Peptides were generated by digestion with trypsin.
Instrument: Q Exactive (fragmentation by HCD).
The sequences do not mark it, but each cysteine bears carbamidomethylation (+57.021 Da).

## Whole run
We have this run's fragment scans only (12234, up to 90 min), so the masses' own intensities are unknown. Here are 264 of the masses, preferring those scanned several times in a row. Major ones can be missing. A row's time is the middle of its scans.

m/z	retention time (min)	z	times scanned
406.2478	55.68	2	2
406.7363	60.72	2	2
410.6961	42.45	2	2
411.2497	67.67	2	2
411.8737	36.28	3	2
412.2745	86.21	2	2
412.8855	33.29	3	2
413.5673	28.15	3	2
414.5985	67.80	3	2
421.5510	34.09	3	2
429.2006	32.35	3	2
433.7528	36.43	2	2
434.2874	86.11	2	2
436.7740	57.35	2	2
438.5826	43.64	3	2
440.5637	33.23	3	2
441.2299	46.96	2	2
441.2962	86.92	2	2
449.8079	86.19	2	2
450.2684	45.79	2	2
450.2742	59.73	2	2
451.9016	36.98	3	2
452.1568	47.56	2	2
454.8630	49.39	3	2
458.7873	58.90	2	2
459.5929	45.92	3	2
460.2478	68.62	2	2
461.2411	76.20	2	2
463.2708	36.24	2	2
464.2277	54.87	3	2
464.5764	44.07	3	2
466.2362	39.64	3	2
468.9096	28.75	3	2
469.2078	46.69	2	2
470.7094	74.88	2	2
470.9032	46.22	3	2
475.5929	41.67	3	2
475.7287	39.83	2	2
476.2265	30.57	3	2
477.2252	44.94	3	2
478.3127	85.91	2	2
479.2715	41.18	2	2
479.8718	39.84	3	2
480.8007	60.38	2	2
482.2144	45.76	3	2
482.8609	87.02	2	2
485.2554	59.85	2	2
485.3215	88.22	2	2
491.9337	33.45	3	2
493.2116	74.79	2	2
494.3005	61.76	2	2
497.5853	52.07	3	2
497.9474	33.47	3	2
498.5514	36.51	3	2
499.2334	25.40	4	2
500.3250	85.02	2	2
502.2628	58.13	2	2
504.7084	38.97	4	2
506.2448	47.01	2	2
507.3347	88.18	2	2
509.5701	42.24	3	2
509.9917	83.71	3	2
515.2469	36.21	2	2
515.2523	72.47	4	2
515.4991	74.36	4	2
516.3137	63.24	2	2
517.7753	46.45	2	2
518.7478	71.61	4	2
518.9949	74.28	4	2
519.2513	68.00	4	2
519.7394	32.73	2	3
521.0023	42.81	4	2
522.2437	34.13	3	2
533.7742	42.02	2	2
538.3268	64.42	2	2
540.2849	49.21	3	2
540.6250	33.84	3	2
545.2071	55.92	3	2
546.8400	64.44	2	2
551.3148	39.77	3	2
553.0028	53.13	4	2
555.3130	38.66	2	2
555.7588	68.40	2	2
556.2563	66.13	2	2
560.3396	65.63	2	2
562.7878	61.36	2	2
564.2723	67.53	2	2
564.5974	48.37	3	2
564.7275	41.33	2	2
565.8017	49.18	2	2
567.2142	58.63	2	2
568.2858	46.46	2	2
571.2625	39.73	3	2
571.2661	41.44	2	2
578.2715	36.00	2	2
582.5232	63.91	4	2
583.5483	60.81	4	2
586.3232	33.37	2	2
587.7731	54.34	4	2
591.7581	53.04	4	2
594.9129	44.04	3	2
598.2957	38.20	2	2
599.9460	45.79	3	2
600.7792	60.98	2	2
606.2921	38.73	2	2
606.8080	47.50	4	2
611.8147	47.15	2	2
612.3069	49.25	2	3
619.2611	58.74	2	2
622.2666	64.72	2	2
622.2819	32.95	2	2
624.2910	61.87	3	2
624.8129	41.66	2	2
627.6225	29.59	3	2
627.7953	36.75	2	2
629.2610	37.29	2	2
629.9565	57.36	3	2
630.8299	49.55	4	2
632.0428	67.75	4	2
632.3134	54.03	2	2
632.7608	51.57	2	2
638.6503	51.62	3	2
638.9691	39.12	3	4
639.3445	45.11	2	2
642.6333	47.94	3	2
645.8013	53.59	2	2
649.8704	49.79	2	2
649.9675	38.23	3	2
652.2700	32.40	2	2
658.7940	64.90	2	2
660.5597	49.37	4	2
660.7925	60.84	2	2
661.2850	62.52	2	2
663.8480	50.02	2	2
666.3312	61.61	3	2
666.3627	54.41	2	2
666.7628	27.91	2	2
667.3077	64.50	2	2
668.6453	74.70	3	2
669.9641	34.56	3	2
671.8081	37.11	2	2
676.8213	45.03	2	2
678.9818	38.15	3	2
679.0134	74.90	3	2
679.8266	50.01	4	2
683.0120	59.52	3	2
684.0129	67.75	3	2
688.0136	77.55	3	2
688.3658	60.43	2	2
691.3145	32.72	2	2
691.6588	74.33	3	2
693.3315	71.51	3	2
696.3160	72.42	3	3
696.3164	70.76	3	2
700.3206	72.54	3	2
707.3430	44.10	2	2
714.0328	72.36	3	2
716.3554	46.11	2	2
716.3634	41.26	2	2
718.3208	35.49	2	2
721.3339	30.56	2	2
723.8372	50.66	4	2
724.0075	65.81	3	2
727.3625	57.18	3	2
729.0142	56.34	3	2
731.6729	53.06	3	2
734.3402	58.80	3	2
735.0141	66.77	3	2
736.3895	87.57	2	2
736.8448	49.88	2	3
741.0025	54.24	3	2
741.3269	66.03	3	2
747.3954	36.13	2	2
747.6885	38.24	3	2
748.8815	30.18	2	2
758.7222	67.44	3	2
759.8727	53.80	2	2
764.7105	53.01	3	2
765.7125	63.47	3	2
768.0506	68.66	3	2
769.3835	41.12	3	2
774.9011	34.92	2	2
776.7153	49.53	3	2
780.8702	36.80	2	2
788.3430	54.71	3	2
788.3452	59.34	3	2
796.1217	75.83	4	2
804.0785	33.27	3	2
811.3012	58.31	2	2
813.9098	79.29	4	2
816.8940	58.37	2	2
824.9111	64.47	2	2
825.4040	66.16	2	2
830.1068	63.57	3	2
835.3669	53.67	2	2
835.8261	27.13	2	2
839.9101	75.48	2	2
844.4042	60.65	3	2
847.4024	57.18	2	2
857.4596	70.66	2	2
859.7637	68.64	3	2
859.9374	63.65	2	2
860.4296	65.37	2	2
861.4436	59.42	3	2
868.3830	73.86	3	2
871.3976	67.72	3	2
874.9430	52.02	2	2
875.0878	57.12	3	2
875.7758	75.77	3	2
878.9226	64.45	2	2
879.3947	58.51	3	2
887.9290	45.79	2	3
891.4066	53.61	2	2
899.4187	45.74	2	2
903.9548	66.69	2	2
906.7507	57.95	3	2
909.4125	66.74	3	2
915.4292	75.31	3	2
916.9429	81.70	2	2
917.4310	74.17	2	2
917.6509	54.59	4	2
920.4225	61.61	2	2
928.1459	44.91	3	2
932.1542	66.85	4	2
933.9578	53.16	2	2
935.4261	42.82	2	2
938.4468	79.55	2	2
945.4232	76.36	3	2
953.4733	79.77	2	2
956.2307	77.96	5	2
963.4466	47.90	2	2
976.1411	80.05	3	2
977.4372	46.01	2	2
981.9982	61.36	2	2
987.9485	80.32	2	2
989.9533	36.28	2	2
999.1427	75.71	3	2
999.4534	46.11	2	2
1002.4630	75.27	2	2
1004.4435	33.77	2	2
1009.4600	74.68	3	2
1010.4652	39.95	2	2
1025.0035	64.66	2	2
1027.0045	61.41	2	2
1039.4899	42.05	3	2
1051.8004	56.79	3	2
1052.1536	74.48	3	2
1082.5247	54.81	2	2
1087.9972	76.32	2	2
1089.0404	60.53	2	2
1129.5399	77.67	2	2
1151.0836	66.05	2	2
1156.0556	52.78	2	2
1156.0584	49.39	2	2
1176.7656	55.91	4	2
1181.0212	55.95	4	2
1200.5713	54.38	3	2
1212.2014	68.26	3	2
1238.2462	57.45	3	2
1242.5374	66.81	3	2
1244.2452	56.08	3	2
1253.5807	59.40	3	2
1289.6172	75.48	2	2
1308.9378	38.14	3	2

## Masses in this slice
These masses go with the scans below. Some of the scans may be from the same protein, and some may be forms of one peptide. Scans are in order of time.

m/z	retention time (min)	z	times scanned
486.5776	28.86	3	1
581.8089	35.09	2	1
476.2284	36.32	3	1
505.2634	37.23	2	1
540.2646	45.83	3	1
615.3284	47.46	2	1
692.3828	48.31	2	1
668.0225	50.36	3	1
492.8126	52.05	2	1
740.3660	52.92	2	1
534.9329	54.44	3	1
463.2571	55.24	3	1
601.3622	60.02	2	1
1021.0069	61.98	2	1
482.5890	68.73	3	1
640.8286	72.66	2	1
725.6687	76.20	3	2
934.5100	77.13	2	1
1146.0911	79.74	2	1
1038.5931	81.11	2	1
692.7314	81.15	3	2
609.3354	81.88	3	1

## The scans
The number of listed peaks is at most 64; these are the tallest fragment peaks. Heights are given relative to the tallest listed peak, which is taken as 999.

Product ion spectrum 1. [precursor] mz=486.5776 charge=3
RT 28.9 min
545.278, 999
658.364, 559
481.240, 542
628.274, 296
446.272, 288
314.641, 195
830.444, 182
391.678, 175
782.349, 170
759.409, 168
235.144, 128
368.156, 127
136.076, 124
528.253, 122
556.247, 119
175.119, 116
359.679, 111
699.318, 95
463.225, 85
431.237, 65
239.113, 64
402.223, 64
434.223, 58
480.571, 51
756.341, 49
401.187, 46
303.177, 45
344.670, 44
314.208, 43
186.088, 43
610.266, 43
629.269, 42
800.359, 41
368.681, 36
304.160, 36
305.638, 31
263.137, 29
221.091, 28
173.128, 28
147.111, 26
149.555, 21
Assignment: HTEIM[Oxidation]ATINQQR
Reliability: 99%
Peaks accounted for: y1 175.119; y2 303.177; y3 431.237; y4 545.278; y5 658.364; y6 759.409; y7 830.444; b2 239.113; b3 368.156; b4 481.240; b5 628.274; b5++ 314.641; b6 699.318; b7 800.359; y4-NH3 528.253; b4-H2O 463.225; b5-H2O 610.266; b5-H2O++ 305.638; b7-H2O 782.349; b7-H2O++ 391.678; prec-H2O+++ 480.571

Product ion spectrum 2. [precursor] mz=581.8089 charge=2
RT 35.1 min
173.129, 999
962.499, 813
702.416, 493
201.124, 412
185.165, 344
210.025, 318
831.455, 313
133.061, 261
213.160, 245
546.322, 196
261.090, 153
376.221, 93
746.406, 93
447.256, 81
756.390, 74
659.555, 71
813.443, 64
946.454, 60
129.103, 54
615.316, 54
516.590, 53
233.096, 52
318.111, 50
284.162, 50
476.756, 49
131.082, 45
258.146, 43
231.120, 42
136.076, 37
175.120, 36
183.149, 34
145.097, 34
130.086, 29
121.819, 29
Assignment: TVMEGVVATQK
Reliability: 99%
Peaks accounted for: y3 376.221; y4 447.256; y5 546.322; y7 702.416; y8 831.455; y9 962.499; b2 201.124; y1-H2O 129.103; y1-NH3 130.086; y2-NH3 258.146; y8-H2O 813.443; a2 173.129; internal ME-CO 233.096; internal ME 261.090; internal MEG 318.111

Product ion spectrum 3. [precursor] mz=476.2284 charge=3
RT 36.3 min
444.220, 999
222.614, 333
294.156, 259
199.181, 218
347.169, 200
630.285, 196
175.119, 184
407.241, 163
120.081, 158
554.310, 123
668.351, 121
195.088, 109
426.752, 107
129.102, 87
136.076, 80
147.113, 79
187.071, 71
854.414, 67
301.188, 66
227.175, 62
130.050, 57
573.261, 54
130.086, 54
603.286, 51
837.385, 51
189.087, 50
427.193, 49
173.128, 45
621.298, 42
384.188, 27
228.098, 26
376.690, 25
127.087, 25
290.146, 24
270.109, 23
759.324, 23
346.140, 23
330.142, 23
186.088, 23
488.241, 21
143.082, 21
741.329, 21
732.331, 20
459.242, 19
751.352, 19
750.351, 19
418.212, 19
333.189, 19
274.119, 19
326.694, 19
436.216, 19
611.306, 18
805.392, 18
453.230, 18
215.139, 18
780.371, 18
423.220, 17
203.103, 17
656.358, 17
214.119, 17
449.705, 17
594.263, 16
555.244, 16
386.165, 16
Assignment: GHVIFNEGEPGDR
Reliability: 99%
Peaks accounted for: y1 175.119; y2 290.146; y3 347.169; y4 444.220; y4++ 222.614; y5 573.261; y6 630.285; y7 759.324; b2 195.088; b3 294.156; b4 407.241; b5 554.310; b6 668.351; b8 854.414; y3-NH3 330.142; y4-NH3 427.193; b7-NH3 780.371; b8-NH3 837.385; internal EG 187.071; internal PGD 270.109; immonium F 120.081

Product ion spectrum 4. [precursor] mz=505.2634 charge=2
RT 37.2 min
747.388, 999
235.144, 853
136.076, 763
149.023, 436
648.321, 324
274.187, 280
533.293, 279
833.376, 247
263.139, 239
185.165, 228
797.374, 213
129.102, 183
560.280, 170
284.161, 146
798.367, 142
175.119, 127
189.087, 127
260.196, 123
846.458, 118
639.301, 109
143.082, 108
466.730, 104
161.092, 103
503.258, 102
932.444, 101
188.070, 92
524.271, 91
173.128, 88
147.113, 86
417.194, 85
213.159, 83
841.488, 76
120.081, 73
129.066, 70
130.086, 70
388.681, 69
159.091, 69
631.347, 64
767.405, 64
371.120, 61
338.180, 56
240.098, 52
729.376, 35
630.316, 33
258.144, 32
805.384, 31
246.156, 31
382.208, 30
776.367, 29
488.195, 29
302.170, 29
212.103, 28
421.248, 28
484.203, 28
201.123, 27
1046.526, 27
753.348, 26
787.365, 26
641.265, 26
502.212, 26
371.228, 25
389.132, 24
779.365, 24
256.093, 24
Assignment: YVVDGSELK
Reliability: 99%
Peaks accounted for: y1 147.113; y2 260.196; y5 533.293; y6 648.321; y7 747.388; y8 846.458; b2 263.139; y1-H2O 129.102; y1-NH3 130.086; y3-H2O 371.228; y5-H2O++ 258.144; y7-H2O 729.376; a2 235.144; internal DGSE 389.132; immonium Y 136.076

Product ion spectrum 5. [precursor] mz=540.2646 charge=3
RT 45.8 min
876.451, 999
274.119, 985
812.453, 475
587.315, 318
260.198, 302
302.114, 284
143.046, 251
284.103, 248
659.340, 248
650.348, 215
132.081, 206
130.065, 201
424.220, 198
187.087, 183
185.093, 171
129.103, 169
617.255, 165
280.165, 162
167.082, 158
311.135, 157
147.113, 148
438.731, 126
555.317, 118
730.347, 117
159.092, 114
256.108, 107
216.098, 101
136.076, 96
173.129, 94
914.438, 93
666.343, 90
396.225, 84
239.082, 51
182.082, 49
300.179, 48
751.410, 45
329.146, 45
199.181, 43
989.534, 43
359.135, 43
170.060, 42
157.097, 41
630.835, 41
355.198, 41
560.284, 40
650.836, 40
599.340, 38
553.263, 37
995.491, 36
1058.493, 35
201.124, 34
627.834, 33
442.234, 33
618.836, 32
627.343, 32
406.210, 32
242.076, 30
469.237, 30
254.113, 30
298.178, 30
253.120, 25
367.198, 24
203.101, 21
Assignment: DWGSPSIPEKM[Oxidation]DLK
Reliability: 99%
Peaks accounted for: y1 147.113; y2 260.198; y5 650.348; y7 876.451; y7++ 438.731; y8 989.534; y10++ 587.315; y11++ 630.835; y12++ 659.340; b2 302.114; b3 359.135; y1-H2O 129.103; y4-NH3++ 253.120; y7-CH4SO 812.453; y10-CH4SO++ 555.317; y12-CH4SO++ 627.343; b2-H2O 284.103; a2 274.119; internal SP-CO 157.097; internal SP-H2O 167.082; internal SI-CO 173.129; internal SP 185.093; internal SI 201.124; internal PSI-H2O 280.165; internal PSI 298.178; internal GSPS 329.146; internal PEK 355.198; internal PEKM[Oxidation]DL 730.347; immonium W 159.092

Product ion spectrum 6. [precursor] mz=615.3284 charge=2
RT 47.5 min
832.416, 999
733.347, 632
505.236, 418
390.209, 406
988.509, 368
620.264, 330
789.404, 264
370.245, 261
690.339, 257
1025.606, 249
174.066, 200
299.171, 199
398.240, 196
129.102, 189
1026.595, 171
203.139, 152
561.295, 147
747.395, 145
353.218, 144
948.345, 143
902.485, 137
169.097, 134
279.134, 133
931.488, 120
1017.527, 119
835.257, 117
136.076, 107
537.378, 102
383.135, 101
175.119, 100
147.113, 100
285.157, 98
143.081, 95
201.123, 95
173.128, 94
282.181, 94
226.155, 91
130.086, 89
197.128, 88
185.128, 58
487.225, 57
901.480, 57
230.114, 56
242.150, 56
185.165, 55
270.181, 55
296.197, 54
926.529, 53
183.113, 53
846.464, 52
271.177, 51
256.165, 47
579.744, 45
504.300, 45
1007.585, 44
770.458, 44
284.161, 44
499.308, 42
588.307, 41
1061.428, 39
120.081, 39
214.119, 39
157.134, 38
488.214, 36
Assignment: GALGVVLDN[Deamidated]GSAR
Reliability: 99%
Peaks accounted for: y1 175.119; y4 390.209; y5 505.236; y6 620.264; y7 733.347; y8 832.416; y9 931.488; y10 988.509; b3 242.150; b4 299.171; b5 398.240; y5-H2O 487.225; y5-NH3 488.214; a4 271.177; a5 370.245; internal AL-CO 157.134; internal AL 185.128; internal GVV 256.165; internal LGV 270.181

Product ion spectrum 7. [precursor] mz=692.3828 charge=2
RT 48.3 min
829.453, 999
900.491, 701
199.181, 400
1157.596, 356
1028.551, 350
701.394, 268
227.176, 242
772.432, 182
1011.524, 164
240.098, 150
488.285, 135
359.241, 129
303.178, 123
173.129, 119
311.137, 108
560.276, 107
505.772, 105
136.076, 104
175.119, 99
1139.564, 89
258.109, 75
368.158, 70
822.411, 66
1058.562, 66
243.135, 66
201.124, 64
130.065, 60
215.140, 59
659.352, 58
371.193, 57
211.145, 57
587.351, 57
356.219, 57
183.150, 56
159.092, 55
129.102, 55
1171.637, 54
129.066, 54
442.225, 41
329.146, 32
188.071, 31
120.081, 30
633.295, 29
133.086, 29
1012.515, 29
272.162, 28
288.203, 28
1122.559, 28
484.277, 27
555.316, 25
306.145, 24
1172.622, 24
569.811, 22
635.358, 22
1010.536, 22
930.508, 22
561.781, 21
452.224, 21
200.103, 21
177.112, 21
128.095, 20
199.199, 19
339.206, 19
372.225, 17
Assignment: LLEQAGANVEALR
Reliability: 99%
Peaks accounted for: y1 175.119; y2 288.203; y3 359.241; y4 488.285; y5 587.351; y6 701.394; y7 772.432; y8 829.453; y9 900.491; y10 1028.551; y11 1157.596; b2 227.176; b3 356.219; b4 484.277; b5 555.316; y10-H2O 1010.536; y10-NH3 1011.524; y10-H2O++ 505.772; a2 199.181; internal AG 129.066; internal QA 200.103; internal LE-CO 215.140; internal EQ-H2O 240.098; internal LE 243.135; internal EQ 258.109; internal EQA-H2O 311.137; internal EQA 329.146; internal LEQ 371.193

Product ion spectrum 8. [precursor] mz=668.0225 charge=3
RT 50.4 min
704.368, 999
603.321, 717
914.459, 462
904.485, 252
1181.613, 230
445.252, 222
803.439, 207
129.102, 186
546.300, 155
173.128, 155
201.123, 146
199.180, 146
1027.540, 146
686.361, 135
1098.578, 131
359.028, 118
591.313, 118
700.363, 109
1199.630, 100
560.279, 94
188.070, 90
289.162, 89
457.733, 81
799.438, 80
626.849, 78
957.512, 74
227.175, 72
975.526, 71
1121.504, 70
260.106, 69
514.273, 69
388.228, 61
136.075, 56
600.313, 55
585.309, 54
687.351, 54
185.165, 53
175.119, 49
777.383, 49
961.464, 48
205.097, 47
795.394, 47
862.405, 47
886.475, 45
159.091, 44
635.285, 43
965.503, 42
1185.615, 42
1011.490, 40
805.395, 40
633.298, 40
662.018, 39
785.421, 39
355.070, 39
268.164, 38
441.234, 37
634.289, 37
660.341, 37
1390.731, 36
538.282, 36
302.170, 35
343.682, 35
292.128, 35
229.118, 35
Assignment: KLATDNGVDLATVTGTGVGGR
Reliability: 99%
Peaks accounted for: y1 175.119; y3 289.162; y4 388.228; y5 445.252; y6 546.300; y7 603.321; y8 704.368; y9 803.439; y10 904.485; y11 975.526; b7 700.363; b8 799.438; b9 914.459; b9++ 457.733; b10 1027.540; b10++ 514.273; b11 1098.578; b12 1199.630; b12++ 600.313; y7-H2O 585.309; y8-H2O 686.361; y8-H2O++ 343.682; y9-H2O 785.421; y10-H2O 886.475; y11-H2O 957.512; y13-H2O 1185.615; b12-H2O 1181.613; b12-H2O++ 591.313; prec-H2O+++ 662.018; internal TV-CO 173.128; internal TV 201.123; internal DL 229.118; internal TVT 302.170

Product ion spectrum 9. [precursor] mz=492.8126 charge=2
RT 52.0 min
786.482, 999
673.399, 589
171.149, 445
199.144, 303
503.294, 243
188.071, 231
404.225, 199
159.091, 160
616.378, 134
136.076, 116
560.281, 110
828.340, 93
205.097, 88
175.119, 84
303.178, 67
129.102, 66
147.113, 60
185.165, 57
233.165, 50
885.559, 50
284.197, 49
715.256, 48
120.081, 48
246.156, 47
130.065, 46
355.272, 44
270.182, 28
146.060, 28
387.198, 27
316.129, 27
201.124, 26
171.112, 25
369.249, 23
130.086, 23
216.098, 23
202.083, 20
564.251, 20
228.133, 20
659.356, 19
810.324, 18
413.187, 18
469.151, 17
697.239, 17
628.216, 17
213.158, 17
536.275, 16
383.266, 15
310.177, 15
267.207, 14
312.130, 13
Assignment: VVLGLVTGAR
Reliability: 99%
Peaks accounted for: y1 175.119; y2 246.156; y3 303.178; y4 404.225; y5 503.294; y6 616.378; y7 673.399; y8 786.482; y9 885.559; b2 199.144; b4 369.249; y4-NH3 387.198; a2 171.149; internal LG 171.112; internal VL-CO 185.165; internal VT 201.124; internal VL 213.158; internal VLG 270.182; internal LGL 284.197; internal VLGL 383.266

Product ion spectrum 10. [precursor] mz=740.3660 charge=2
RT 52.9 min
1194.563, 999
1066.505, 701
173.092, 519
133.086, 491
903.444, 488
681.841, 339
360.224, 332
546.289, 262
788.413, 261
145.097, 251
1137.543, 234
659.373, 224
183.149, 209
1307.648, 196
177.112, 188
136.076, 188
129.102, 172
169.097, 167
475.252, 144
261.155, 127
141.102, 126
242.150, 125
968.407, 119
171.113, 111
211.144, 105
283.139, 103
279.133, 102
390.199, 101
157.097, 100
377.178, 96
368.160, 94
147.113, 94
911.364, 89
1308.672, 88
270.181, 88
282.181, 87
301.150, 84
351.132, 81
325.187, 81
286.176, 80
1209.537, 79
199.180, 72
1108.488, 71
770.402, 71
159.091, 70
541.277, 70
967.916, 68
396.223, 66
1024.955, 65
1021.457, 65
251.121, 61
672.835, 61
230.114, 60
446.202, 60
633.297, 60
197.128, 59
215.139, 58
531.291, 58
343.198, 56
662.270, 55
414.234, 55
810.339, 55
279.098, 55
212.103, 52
Assignment: TALGAYDELADGGVK
Reliability: 99%
Peaks accounted for: y1 147.113; y4 360.224; y5 475.252; y6 546.289; y7 659.373; y8 788.413; y9 903.444; y10 1066.505; y11 1137.543; y12 1194.563; y13 1307.648; b2 173.092; b3 286.176; b4 343.198; b5 414.234; y1-H2O 129.102; y8-H2O 770.402; b4-H2O 325.187; b5-H2O 396.223; a2 145.097; internal GV 157.097; internal LG 171.113; internal ALG 242.150; internal YD 279.098; immonium Y 136.076

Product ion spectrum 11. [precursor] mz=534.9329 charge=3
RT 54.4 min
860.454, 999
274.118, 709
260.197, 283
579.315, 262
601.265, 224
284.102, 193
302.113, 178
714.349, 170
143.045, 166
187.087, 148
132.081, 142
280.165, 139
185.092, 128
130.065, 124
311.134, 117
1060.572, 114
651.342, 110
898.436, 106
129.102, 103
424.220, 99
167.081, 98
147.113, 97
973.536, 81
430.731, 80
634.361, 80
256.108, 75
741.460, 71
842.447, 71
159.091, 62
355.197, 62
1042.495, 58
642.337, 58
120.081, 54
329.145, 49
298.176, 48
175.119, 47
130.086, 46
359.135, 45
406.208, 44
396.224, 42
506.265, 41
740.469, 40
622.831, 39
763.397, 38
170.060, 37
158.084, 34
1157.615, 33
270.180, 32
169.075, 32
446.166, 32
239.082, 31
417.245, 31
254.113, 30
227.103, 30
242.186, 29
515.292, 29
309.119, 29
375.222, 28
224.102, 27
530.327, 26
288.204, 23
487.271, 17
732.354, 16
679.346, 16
Against scan 5, the neutral mass is about 16.00 Da lighter. Recurring here: scan 5's b2, b3, y1 and y2. Moved by the same mass, divided by the ion's charge: scan 5's y5 to 634.361, y7 to 860.454, y7++ to 430.731, y8 to 973.536, y10++ to 579.315.
Assignment: DWGSPSIPEKMDLK
Reliability: 99%
Peaks accounted for: y1 147.113; y2 260.197; y3 375.222; y4 506.265; y5 634.361; y6 763.397; y7 860.454; y7++ 430.731; y8 973.536; y8++ 487.271; y9 1060.572; y10 1157.615; y10++ 579.315; y11++ 622.831; y12++ 651.342; b2 302.113; b3 359.135; b4 446.166; y1-H2O 129.102; y1-NH3 130.086; y2-H2O 242.186; y7-H2O 842.447; y12-H2O++ 642.337; b2-H2O 284.102; a2 274.118; internal SP-H2O 167.081; internal SP 185.092; internal PE 227.103; internal PSI-H2O 280.165; internal PSI 298.176; internal GSPS 329.145; internal PEK 355.197; internal PEKMD 601.265; internal PEKMDL 714.349; immonium W 159.091

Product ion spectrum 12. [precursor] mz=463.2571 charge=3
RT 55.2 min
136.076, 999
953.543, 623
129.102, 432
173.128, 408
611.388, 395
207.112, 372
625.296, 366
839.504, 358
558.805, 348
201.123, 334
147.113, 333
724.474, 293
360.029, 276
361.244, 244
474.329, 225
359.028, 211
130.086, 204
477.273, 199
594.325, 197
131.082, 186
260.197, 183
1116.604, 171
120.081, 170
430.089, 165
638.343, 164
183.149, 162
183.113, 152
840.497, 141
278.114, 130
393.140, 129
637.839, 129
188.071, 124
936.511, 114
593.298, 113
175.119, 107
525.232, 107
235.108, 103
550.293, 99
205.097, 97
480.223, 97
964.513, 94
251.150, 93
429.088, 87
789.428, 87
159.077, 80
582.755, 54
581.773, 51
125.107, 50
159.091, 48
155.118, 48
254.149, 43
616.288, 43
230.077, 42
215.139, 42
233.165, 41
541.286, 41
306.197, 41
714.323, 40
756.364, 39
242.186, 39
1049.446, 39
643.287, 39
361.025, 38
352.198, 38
Assignment: LSAYNDLHLTLK
Reliability: 99%
Peaks accounted for: y1 147.113; y2 260.197; y3 361.244; y4 474.329; y5 611.388; y5++ 306.197; y6 724.474; y7 839.504; y8 953.543; y8++ 477.273; y9 1116.604; y9++ 558.805; y10++ 594.325; y11++ 637.839; b2 201.123; y1-H2O 129.102; y1-NH3 130.086; y2-H2O 242.186; y8-NH3 936.511; y9-NH3++ 550.293; b2-H2O 183.113; b3-H2O 254.149; a2 173.128; internal SA-CO 131.082; internal SA 159.077; internal AY-CO 207.112; internal LT 215.139; internal ND 230.077; internal AY 235.108; internal LH 251.150; internal YN 278.114; internal HLT 352.198; internal YND 393.140; internal NDLH 480.223; immonium Y 136.076; y11++ isotope 638.343

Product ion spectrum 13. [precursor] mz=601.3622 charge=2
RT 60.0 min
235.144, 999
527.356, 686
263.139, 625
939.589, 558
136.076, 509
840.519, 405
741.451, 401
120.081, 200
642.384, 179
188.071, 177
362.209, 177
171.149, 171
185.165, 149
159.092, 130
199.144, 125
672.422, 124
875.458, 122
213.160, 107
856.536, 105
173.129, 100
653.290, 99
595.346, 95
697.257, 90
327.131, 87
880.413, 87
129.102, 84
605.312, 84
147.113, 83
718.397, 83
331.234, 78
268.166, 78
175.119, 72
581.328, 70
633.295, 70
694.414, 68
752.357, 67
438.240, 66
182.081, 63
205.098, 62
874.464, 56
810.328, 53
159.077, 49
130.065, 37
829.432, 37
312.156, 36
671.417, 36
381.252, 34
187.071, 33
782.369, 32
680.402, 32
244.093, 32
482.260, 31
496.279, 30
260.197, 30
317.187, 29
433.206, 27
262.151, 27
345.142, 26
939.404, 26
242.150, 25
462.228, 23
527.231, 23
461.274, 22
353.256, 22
Assignment: YVVVVDPVALK
Reliability: 99%
Peaks accounted for: y1 147.113; y2 260.197; y3 331.234; y5 527.356; y6 642.384; y7 741.451; y8 840.519; y9 939.589; b2 263.139; b3 362.209; b4 461.274; y1-H2O 129.102; a2 235.144; internal VV-CO 171.149; internal VV 199.144; internal PVA 268.166; internal VDP 312.156; internal PVAL 381.252; immonium Y 136.076

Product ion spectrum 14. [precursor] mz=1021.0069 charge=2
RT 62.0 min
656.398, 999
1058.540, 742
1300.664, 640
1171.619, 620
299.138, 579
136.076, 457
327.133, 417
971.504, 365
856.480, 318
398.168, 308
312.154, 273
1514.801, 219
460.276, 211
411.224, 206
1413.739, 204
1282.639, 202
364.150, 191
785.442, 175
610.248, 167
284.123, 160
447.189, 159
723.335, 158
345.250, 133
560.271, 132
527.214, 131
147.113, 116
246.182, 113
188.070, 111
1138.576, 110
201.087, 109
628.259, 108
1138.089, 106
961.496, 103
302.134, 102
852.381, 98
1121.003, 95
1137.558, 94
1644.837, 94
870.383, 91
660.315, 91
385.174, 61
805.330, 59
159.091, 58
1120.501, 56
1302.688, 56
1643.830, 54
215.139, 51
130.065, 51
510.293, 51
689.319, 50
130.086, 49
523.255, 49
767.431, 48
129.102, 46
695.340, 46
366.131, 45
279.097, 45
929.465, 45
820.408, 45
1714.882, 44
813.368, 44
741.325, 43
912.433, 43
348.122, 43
Assignment: YYAETIELSDAEPVDVVK
Reliability: 99%
Peaks accounted for: y1 147.113; y2 246.182; y3 345.250; y4 460.276; y6 656.398; y7 785.442; y8 856.480; y9 971.504; y10 1058.540; y11 1171.619; y12 1300.664; y13 1413.739; y14 1514.801; y15 1643.830; y16 1714.882; b2 327.133; b3 398.168; b4 527.214; b5 628.259; b7 870.383; y1-H2O 129.102; y1-NH3 130.086; y7-H2O 767.431; y12-H2O 1282.639; b5-H2O 610.248; b6-H2O 723.335; b7-H2O 852.381; a2 299.138; internal AE 201.087; internal TI 215.139; internal AET-H2O 284.123; internal AET 302.134; internal PVD 312.154; internal YAE 364.150; internal PVDV 411.224; internal PVDVV 510.293; immonium Y 136.076; y15 isotope 1644.837

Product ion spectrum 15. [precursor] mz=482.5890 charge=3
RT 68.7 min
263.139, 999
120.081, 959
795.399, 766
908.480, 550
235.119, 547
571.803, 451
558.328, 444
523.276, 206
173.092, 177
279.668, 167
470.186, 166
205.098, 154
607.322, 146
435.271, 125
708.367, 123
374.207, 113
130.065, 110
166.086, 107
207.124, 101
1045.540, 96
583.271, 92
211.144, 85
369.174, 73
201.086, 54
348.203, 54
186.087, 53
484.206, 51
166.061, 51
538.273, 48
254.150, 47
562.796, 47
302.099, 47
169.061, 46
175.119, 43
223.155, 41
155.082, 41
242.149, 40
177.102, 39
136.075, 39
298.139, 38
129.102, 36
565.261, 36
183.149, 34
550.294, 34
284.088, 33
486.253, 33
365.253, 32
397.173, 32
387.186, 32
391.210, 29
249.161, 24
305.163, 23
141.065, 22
Assignment: FGVPHISTGDLFR
Reliability: 99%
Peaks accounted for: y1 175.119; y3 435.271; y4 550.294; y5 607.322; y6 708.367; y7 795.399; y8 908.480; y9 1045.540; y9++ 523.276; y10++ 571.803; b2 205.098; b5 538.273; b11++ 562.796; y2-NH3 305.163; a2 177.102; internal PH-CO 207.124; internal PH 235.119; internal GVP 254.150; internal PHI 348.203; internal TGDL 387.186; internal GVPH 391.210; immonium F 120.081

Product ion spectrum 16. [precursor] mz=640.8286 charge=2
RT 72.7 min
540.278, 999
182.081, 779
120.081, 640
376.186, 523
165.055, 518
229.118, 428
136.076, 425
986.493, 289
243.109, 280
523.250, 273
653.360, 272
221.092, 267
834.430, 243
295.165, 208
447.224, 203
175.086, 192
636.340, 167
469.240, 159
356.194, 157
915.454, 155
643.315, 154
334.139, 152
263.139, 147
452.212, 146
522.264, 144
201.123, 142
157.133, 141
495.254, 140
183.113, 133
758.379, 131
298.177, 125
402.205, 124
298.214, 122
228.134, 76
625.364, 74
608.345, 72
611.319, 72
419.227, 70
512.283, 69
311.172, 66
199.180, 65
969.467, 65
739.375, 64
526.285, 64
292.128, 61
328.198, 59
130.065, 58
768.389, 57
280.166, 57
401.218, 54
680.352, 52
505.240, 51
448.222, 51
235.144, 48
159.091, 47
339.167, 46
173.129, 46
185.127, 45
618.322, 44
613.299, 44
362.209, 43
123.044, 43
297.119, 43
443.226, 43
Assignment: LDFAPSLGNAIY
Reliability: 99%
Peaks accounted for: y1 182.081; y2 295.165; y8 834.430; b2 229.118; b3 376.186; b4 447.224; b9 915.454; b10 986.493; b6-H2O 613.299; b10-NH3 969.467; a2 201.123; a4 419.227; internal GNA 243.109; internal PSL-H2O 280.166; internal PSL 298.177; internal DFA 334.139; internal LGNA 356.194; internal PSLGN 469.240; internal PSLGNA 540.278; immonium F 120.081; immonium Y 136.076

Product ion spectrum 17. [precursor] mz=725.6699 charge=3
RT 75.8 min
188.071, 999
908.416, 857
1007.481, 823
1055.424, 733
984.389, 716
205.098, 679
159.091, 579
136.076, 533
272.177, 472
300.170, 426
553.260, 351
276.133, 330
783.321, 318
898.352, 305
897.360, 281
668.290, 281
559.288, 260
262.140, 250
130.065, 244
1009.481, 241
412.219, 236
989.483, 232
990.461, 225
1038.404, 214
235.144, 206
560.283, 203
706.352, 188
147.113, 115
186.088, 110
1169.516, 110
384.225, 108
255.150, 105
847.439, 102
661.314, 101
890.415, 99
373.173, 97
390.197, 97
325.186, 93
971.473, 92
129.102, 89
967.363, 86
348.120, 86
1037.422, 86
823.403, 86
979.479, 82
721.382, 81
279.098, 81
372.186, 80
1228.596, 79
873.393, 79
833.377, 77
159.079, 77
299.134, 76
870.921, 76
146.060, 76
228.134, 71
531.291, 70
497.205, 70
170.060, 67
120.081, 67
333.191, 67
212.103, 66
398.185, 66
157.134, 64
Assignment: SPNIFFSDVLASNDDYQDK
Reliability: 99%
Peaks accounted for: y1 147.113; y2 262.140; y3 390.197; y4 553.260; y5 668.290; y6 783.321; y7 897.360; y8 984.389; y9 1055.424; b3 299.134; b4 412.219; b5 559.288; b6 706.352; b8 908.416; b9 1007.481; y1-H2O 129.102; y3-H2O 372.186; y3-NH3 373.173; y8-NH3 967.363; y9-H2O 1037.422; y9-NH3 1038.404; y15-H2O++ 873.393; b8-H2O 890.415; b9-H2O 989.483; b9-NH3 990.461; a4 384.225; a5 531.291; internal PN 212.103; internal NI 228.134; internal DY 279.098; internal PNI 325.186; internal FFSD 497.205; immonium F 120.081; immonium Y 136.076

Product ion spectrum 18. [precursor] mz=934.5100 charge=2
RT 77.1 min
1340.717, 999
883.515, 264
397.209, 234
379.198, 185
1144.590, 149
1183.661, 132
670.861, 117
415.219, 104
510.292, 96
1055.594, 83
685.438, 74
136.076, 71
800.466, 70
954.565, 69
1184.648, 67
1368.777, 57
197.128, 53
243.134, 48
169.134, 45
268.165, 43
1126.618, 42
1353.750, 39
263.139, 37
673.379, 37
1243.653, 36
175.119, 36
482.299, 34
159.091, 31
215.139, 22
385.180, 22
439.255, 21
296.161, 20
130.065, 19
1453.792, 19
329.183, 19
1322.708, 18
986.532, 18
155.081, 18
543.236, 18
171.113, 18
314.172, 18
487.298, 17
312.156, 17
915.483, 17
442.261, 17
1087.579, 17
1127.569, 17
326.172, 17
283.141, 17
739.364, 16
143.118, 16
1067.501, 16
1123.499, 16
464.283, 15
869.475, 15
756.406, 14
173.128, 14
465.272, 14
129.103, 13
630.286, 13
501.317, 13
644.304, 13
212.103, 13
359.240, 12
Assignment: ELATIPVGTADDALAAIAR
Reliability: 99%
Peaks accounted for: y1 175.119; y3 359.240; y5 501.317; y7 685.438; y8 800.466; y9 915.483; y10 986.532; y11 1087.579; y12 1144.590; y13 1243.653; y14 1340.717; y14++ 670.861; y15 1453.792; b2 243.134; b3 314.172; b4 415.219; y12-NH3 1127.569; y14-H2O 1322.708; b3-H2O 296.161; b4-H2O 397.209; b5-H2O 510.292; a2 215.139; internal PV-CO 169.134; internal PV 197.128; internal VGTA 329.183

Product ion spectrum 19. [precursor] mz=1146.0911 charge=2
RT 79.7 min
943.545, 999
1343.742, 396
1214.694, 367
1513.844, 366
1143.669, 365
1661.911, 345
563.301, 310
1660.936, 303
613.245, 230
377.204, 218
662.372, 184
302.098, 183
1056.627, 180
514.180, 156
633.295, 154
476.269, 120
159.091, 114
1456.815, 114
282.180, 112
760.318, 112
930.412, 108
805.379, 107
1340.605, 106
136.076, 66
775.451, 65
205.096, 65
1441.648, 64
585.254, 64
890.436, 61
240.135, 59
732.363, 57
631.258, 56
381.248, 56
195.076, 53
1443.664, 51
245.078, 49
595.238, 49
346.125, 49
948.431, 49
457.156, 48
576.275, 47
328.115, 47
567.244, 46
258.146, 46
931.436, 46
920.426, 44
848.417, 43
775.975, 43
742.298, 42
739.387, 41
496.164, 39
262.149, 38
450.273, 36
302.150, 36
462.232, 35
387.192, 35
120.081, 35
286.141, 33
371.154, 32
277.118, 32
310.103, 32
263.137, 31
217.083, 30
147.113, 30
Assignment: ETDEGVFGLEASLPAIVSVTEK
Reliability: 99%
Peaks accounted for: y1 147.113; y3 377.204; y4 476.269; y5 563.301; y6 662.372; y7 775.451; y9 943.545; y10 1056.627; y11 1143.669; y12 1214.694; y13 1343.742; y14 1456.815; y15 1513.844; y16 1660.936; b3 346.125; b6 631.258; b9 948.431; y2-H2O 258.146; b3-H2O 328.115; b4-H2O 457.156; b5-H2O 514.180; b6-H2O 613.245; b7-H2O 760.318; b9-H2O 930.412; internal FG 205.096; internal TD 217.083; internal DE 245.078; internal LPA 282.180; internal EGV 286.141; internal DEG 302.098; internal PAIV 381.248; immonium F 120.081

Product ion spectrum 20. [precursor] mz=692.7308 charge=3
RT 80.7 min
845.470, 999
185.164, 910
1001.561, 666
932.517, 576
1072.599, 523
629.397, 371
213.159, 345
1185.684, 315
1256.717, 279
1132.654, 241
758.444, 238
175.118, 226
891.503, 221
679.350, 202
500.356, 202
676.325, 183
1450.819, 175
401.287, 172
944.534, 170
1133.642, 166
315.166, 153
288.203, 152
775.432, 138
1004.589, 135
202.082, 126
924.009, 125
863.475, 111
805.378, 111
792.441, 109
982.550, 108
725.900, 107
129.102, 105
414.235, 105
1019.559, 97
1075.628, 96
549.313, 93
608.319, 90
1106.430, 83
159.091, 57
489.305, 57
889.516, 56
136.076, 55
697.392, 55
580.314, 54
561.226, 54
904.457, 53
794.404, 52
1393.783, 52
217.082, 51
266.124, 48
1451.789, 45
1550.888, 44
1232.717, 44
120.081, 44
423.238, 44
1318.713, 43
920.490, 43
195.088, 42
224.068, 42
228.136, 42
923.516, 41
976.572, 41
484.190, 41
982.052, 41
Assignment: LVSNIVGHALAGVSEEVLLR
Reliability: 99%
Peaks accounted for: y1 175.118; y2 288.203; y3 401.287; y4 500.356; y5 629.397; y6 758.444; y7 845.470; y7++ 423.238; y8 944.534; y9 1001.561; y10 1072.599; y11 1185.684; y12 1256.717; y13 1393.783; y13++ 697.392; y14++ 725.900; y15++ 775.432; y18++ 932.517; y19++ 982.052; b2 213.159; b4 414.235; b9 891.503; b10 1004.589; b11 1075.628; b12 1132.654; y18-H2O++ 923.516; y18-NH3++ 924.009; a2 185.164; internal GH 195.088; internal SN 202.082; internal SE 217.082; internal NI 228.136; internal GHA 266.124; internal SNI 315.166

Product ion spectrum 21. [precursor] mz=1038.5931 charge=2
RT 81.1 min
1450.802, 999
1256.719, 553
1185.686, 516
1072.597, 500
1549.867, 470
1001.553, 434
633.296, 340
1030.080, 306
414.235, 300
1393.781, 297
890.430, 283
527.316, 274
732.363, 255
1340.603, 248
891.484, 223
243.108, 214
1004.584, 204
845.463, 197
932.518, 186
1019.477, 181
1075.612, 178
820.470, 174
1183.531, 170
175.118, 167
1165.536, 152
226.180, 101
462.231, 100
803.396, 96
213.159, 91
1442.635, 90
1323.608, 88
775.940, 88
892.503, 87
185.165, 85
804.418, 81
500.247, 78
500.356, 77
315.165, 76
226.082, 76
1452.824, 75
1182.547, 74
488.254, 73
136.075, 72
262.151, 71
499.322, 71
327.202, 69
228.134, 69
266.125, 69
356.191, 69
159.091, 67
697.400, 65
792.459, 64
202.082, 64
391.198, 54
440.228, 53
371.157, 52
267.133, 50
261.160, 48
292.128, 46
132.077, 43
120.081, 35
The same neutral mass as scan 20, in a different charge state and at about the same time. The peaks in common include scan 20's y7, y9, y10, y11, y12, y13, y13++ and y18++.
Assignment: LVSNIVGHALAGVSEEVLLR
Reliability: 99%
Peaks accounted for: y1 175.118; y4 500.356; y7 845.463; y9 1001.553; y10 1072.597; y11 1185.686; y12 1256.719; y13 1393.781; y13++ 697.400; y14 1450.802; y15 1549.867; y18++ 932.518; b2 213.159; b4 414.235; b5 527.316; b8 820.470; b10 1004.584; b11 1075.612; a2 185.165; a5 499.322; prec-NH3++ 1030.080; internal SN 202.082; internal NI 228.134; internal GHA 266.125; internal SNI 315.165; internal NIV 327.202

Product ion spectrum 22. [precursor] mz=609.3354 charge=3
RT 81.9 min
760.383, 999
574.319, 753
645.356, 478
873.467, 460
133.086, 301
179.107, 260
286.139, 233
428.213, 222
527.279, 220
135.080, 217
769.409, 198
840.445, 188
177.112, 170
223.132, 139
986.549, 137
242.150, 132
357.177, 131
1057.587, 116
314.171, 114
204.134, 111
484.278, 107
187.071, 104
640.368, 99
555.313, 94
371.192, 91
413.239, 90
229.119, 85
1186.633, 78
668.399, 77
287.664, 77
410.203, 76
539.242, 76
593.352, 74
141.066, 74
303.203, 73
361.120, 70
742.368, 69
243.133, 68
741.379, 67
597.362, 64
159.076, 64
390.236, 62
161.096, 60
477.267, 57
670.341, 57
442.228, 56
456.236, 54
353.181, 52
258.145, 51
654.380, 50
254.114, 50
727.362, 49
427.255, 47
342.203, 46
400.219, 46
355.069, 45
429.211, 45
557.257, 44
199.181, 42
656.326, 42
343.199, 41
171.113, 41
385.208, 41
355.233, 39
Assignment: ADVAAVIEALIDAPSSVGK
Reliability: 99%
Peaks accounted for: y2 204.134; y3 303.203; y4 390.236; y5 477.267; y6 574.319; y6++ 287.664; y7 645.356; y8 760.383; y9 873.467; y10 986.549; y11 1057.587; y12 1186.633; b2 187.071; b3 286.139; b4 357.177; b5 428.213; b6 527.279; b7 640.368; b8 769.409; b9 840.445; y8-H2O 742.368; b5-H2O 410.203; a2 159.076; a3 258.145; a5 400.219; internal VA 171.113; internal ID 229.119; internal VAA 242.150; internal IE 243.133; internal IEA 314.171; internal VIE 342.203; internal AAVI 355.233; internal PSSV 371.192; internal AVIE 413.239; internal IEAL 427.255

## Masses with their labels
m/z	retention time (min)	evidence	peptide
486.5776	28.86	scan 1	HTEIM[Oxidation]ATINQQR
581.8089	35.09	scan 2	TVMEGVVATQK
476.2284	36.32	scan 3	GHVIFNEGEPGDR
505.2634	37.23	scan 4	YVVDGSELK
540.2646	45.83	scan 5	DWGSPSIPEKM[Oxidation]DLK
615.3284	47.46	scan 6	GALGVVLDN[Deamidated]GSAR
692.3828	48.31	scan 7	LLEQAGANVEALR
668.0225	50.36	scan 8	KLATDNGVDLATVTGTGVGGR
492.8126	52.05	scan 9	VVLGLVTGAR
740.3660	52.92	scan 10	TALGAYDELADGGVK
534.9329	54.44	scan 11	DWGSPSIPEKMDLK
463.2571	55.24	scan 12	LSAYNDLHLTLK
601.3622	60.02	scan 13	YVVVVDPVALK
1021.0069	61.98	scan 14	YYAETIELSDAEPVDVVK
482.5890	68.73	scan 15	FGVPHISTGDLFR
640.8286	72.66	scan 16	LDFAPSLGNAIY
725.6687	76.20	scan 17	SPNIFFSDVLASNDDYQDK
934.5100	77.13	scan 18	ELATIPVGTADDALAAIAR
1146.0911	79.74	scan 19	ETDEGVFGLEASLPAIVSVTEK
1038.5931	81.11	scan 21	LVSNIVGHALAGVSEEVLLR
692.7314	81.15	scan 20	LVSNIVGHALAGVSEEVLLR
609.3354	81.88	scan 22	ADVAAVIEALIDAPSSVGK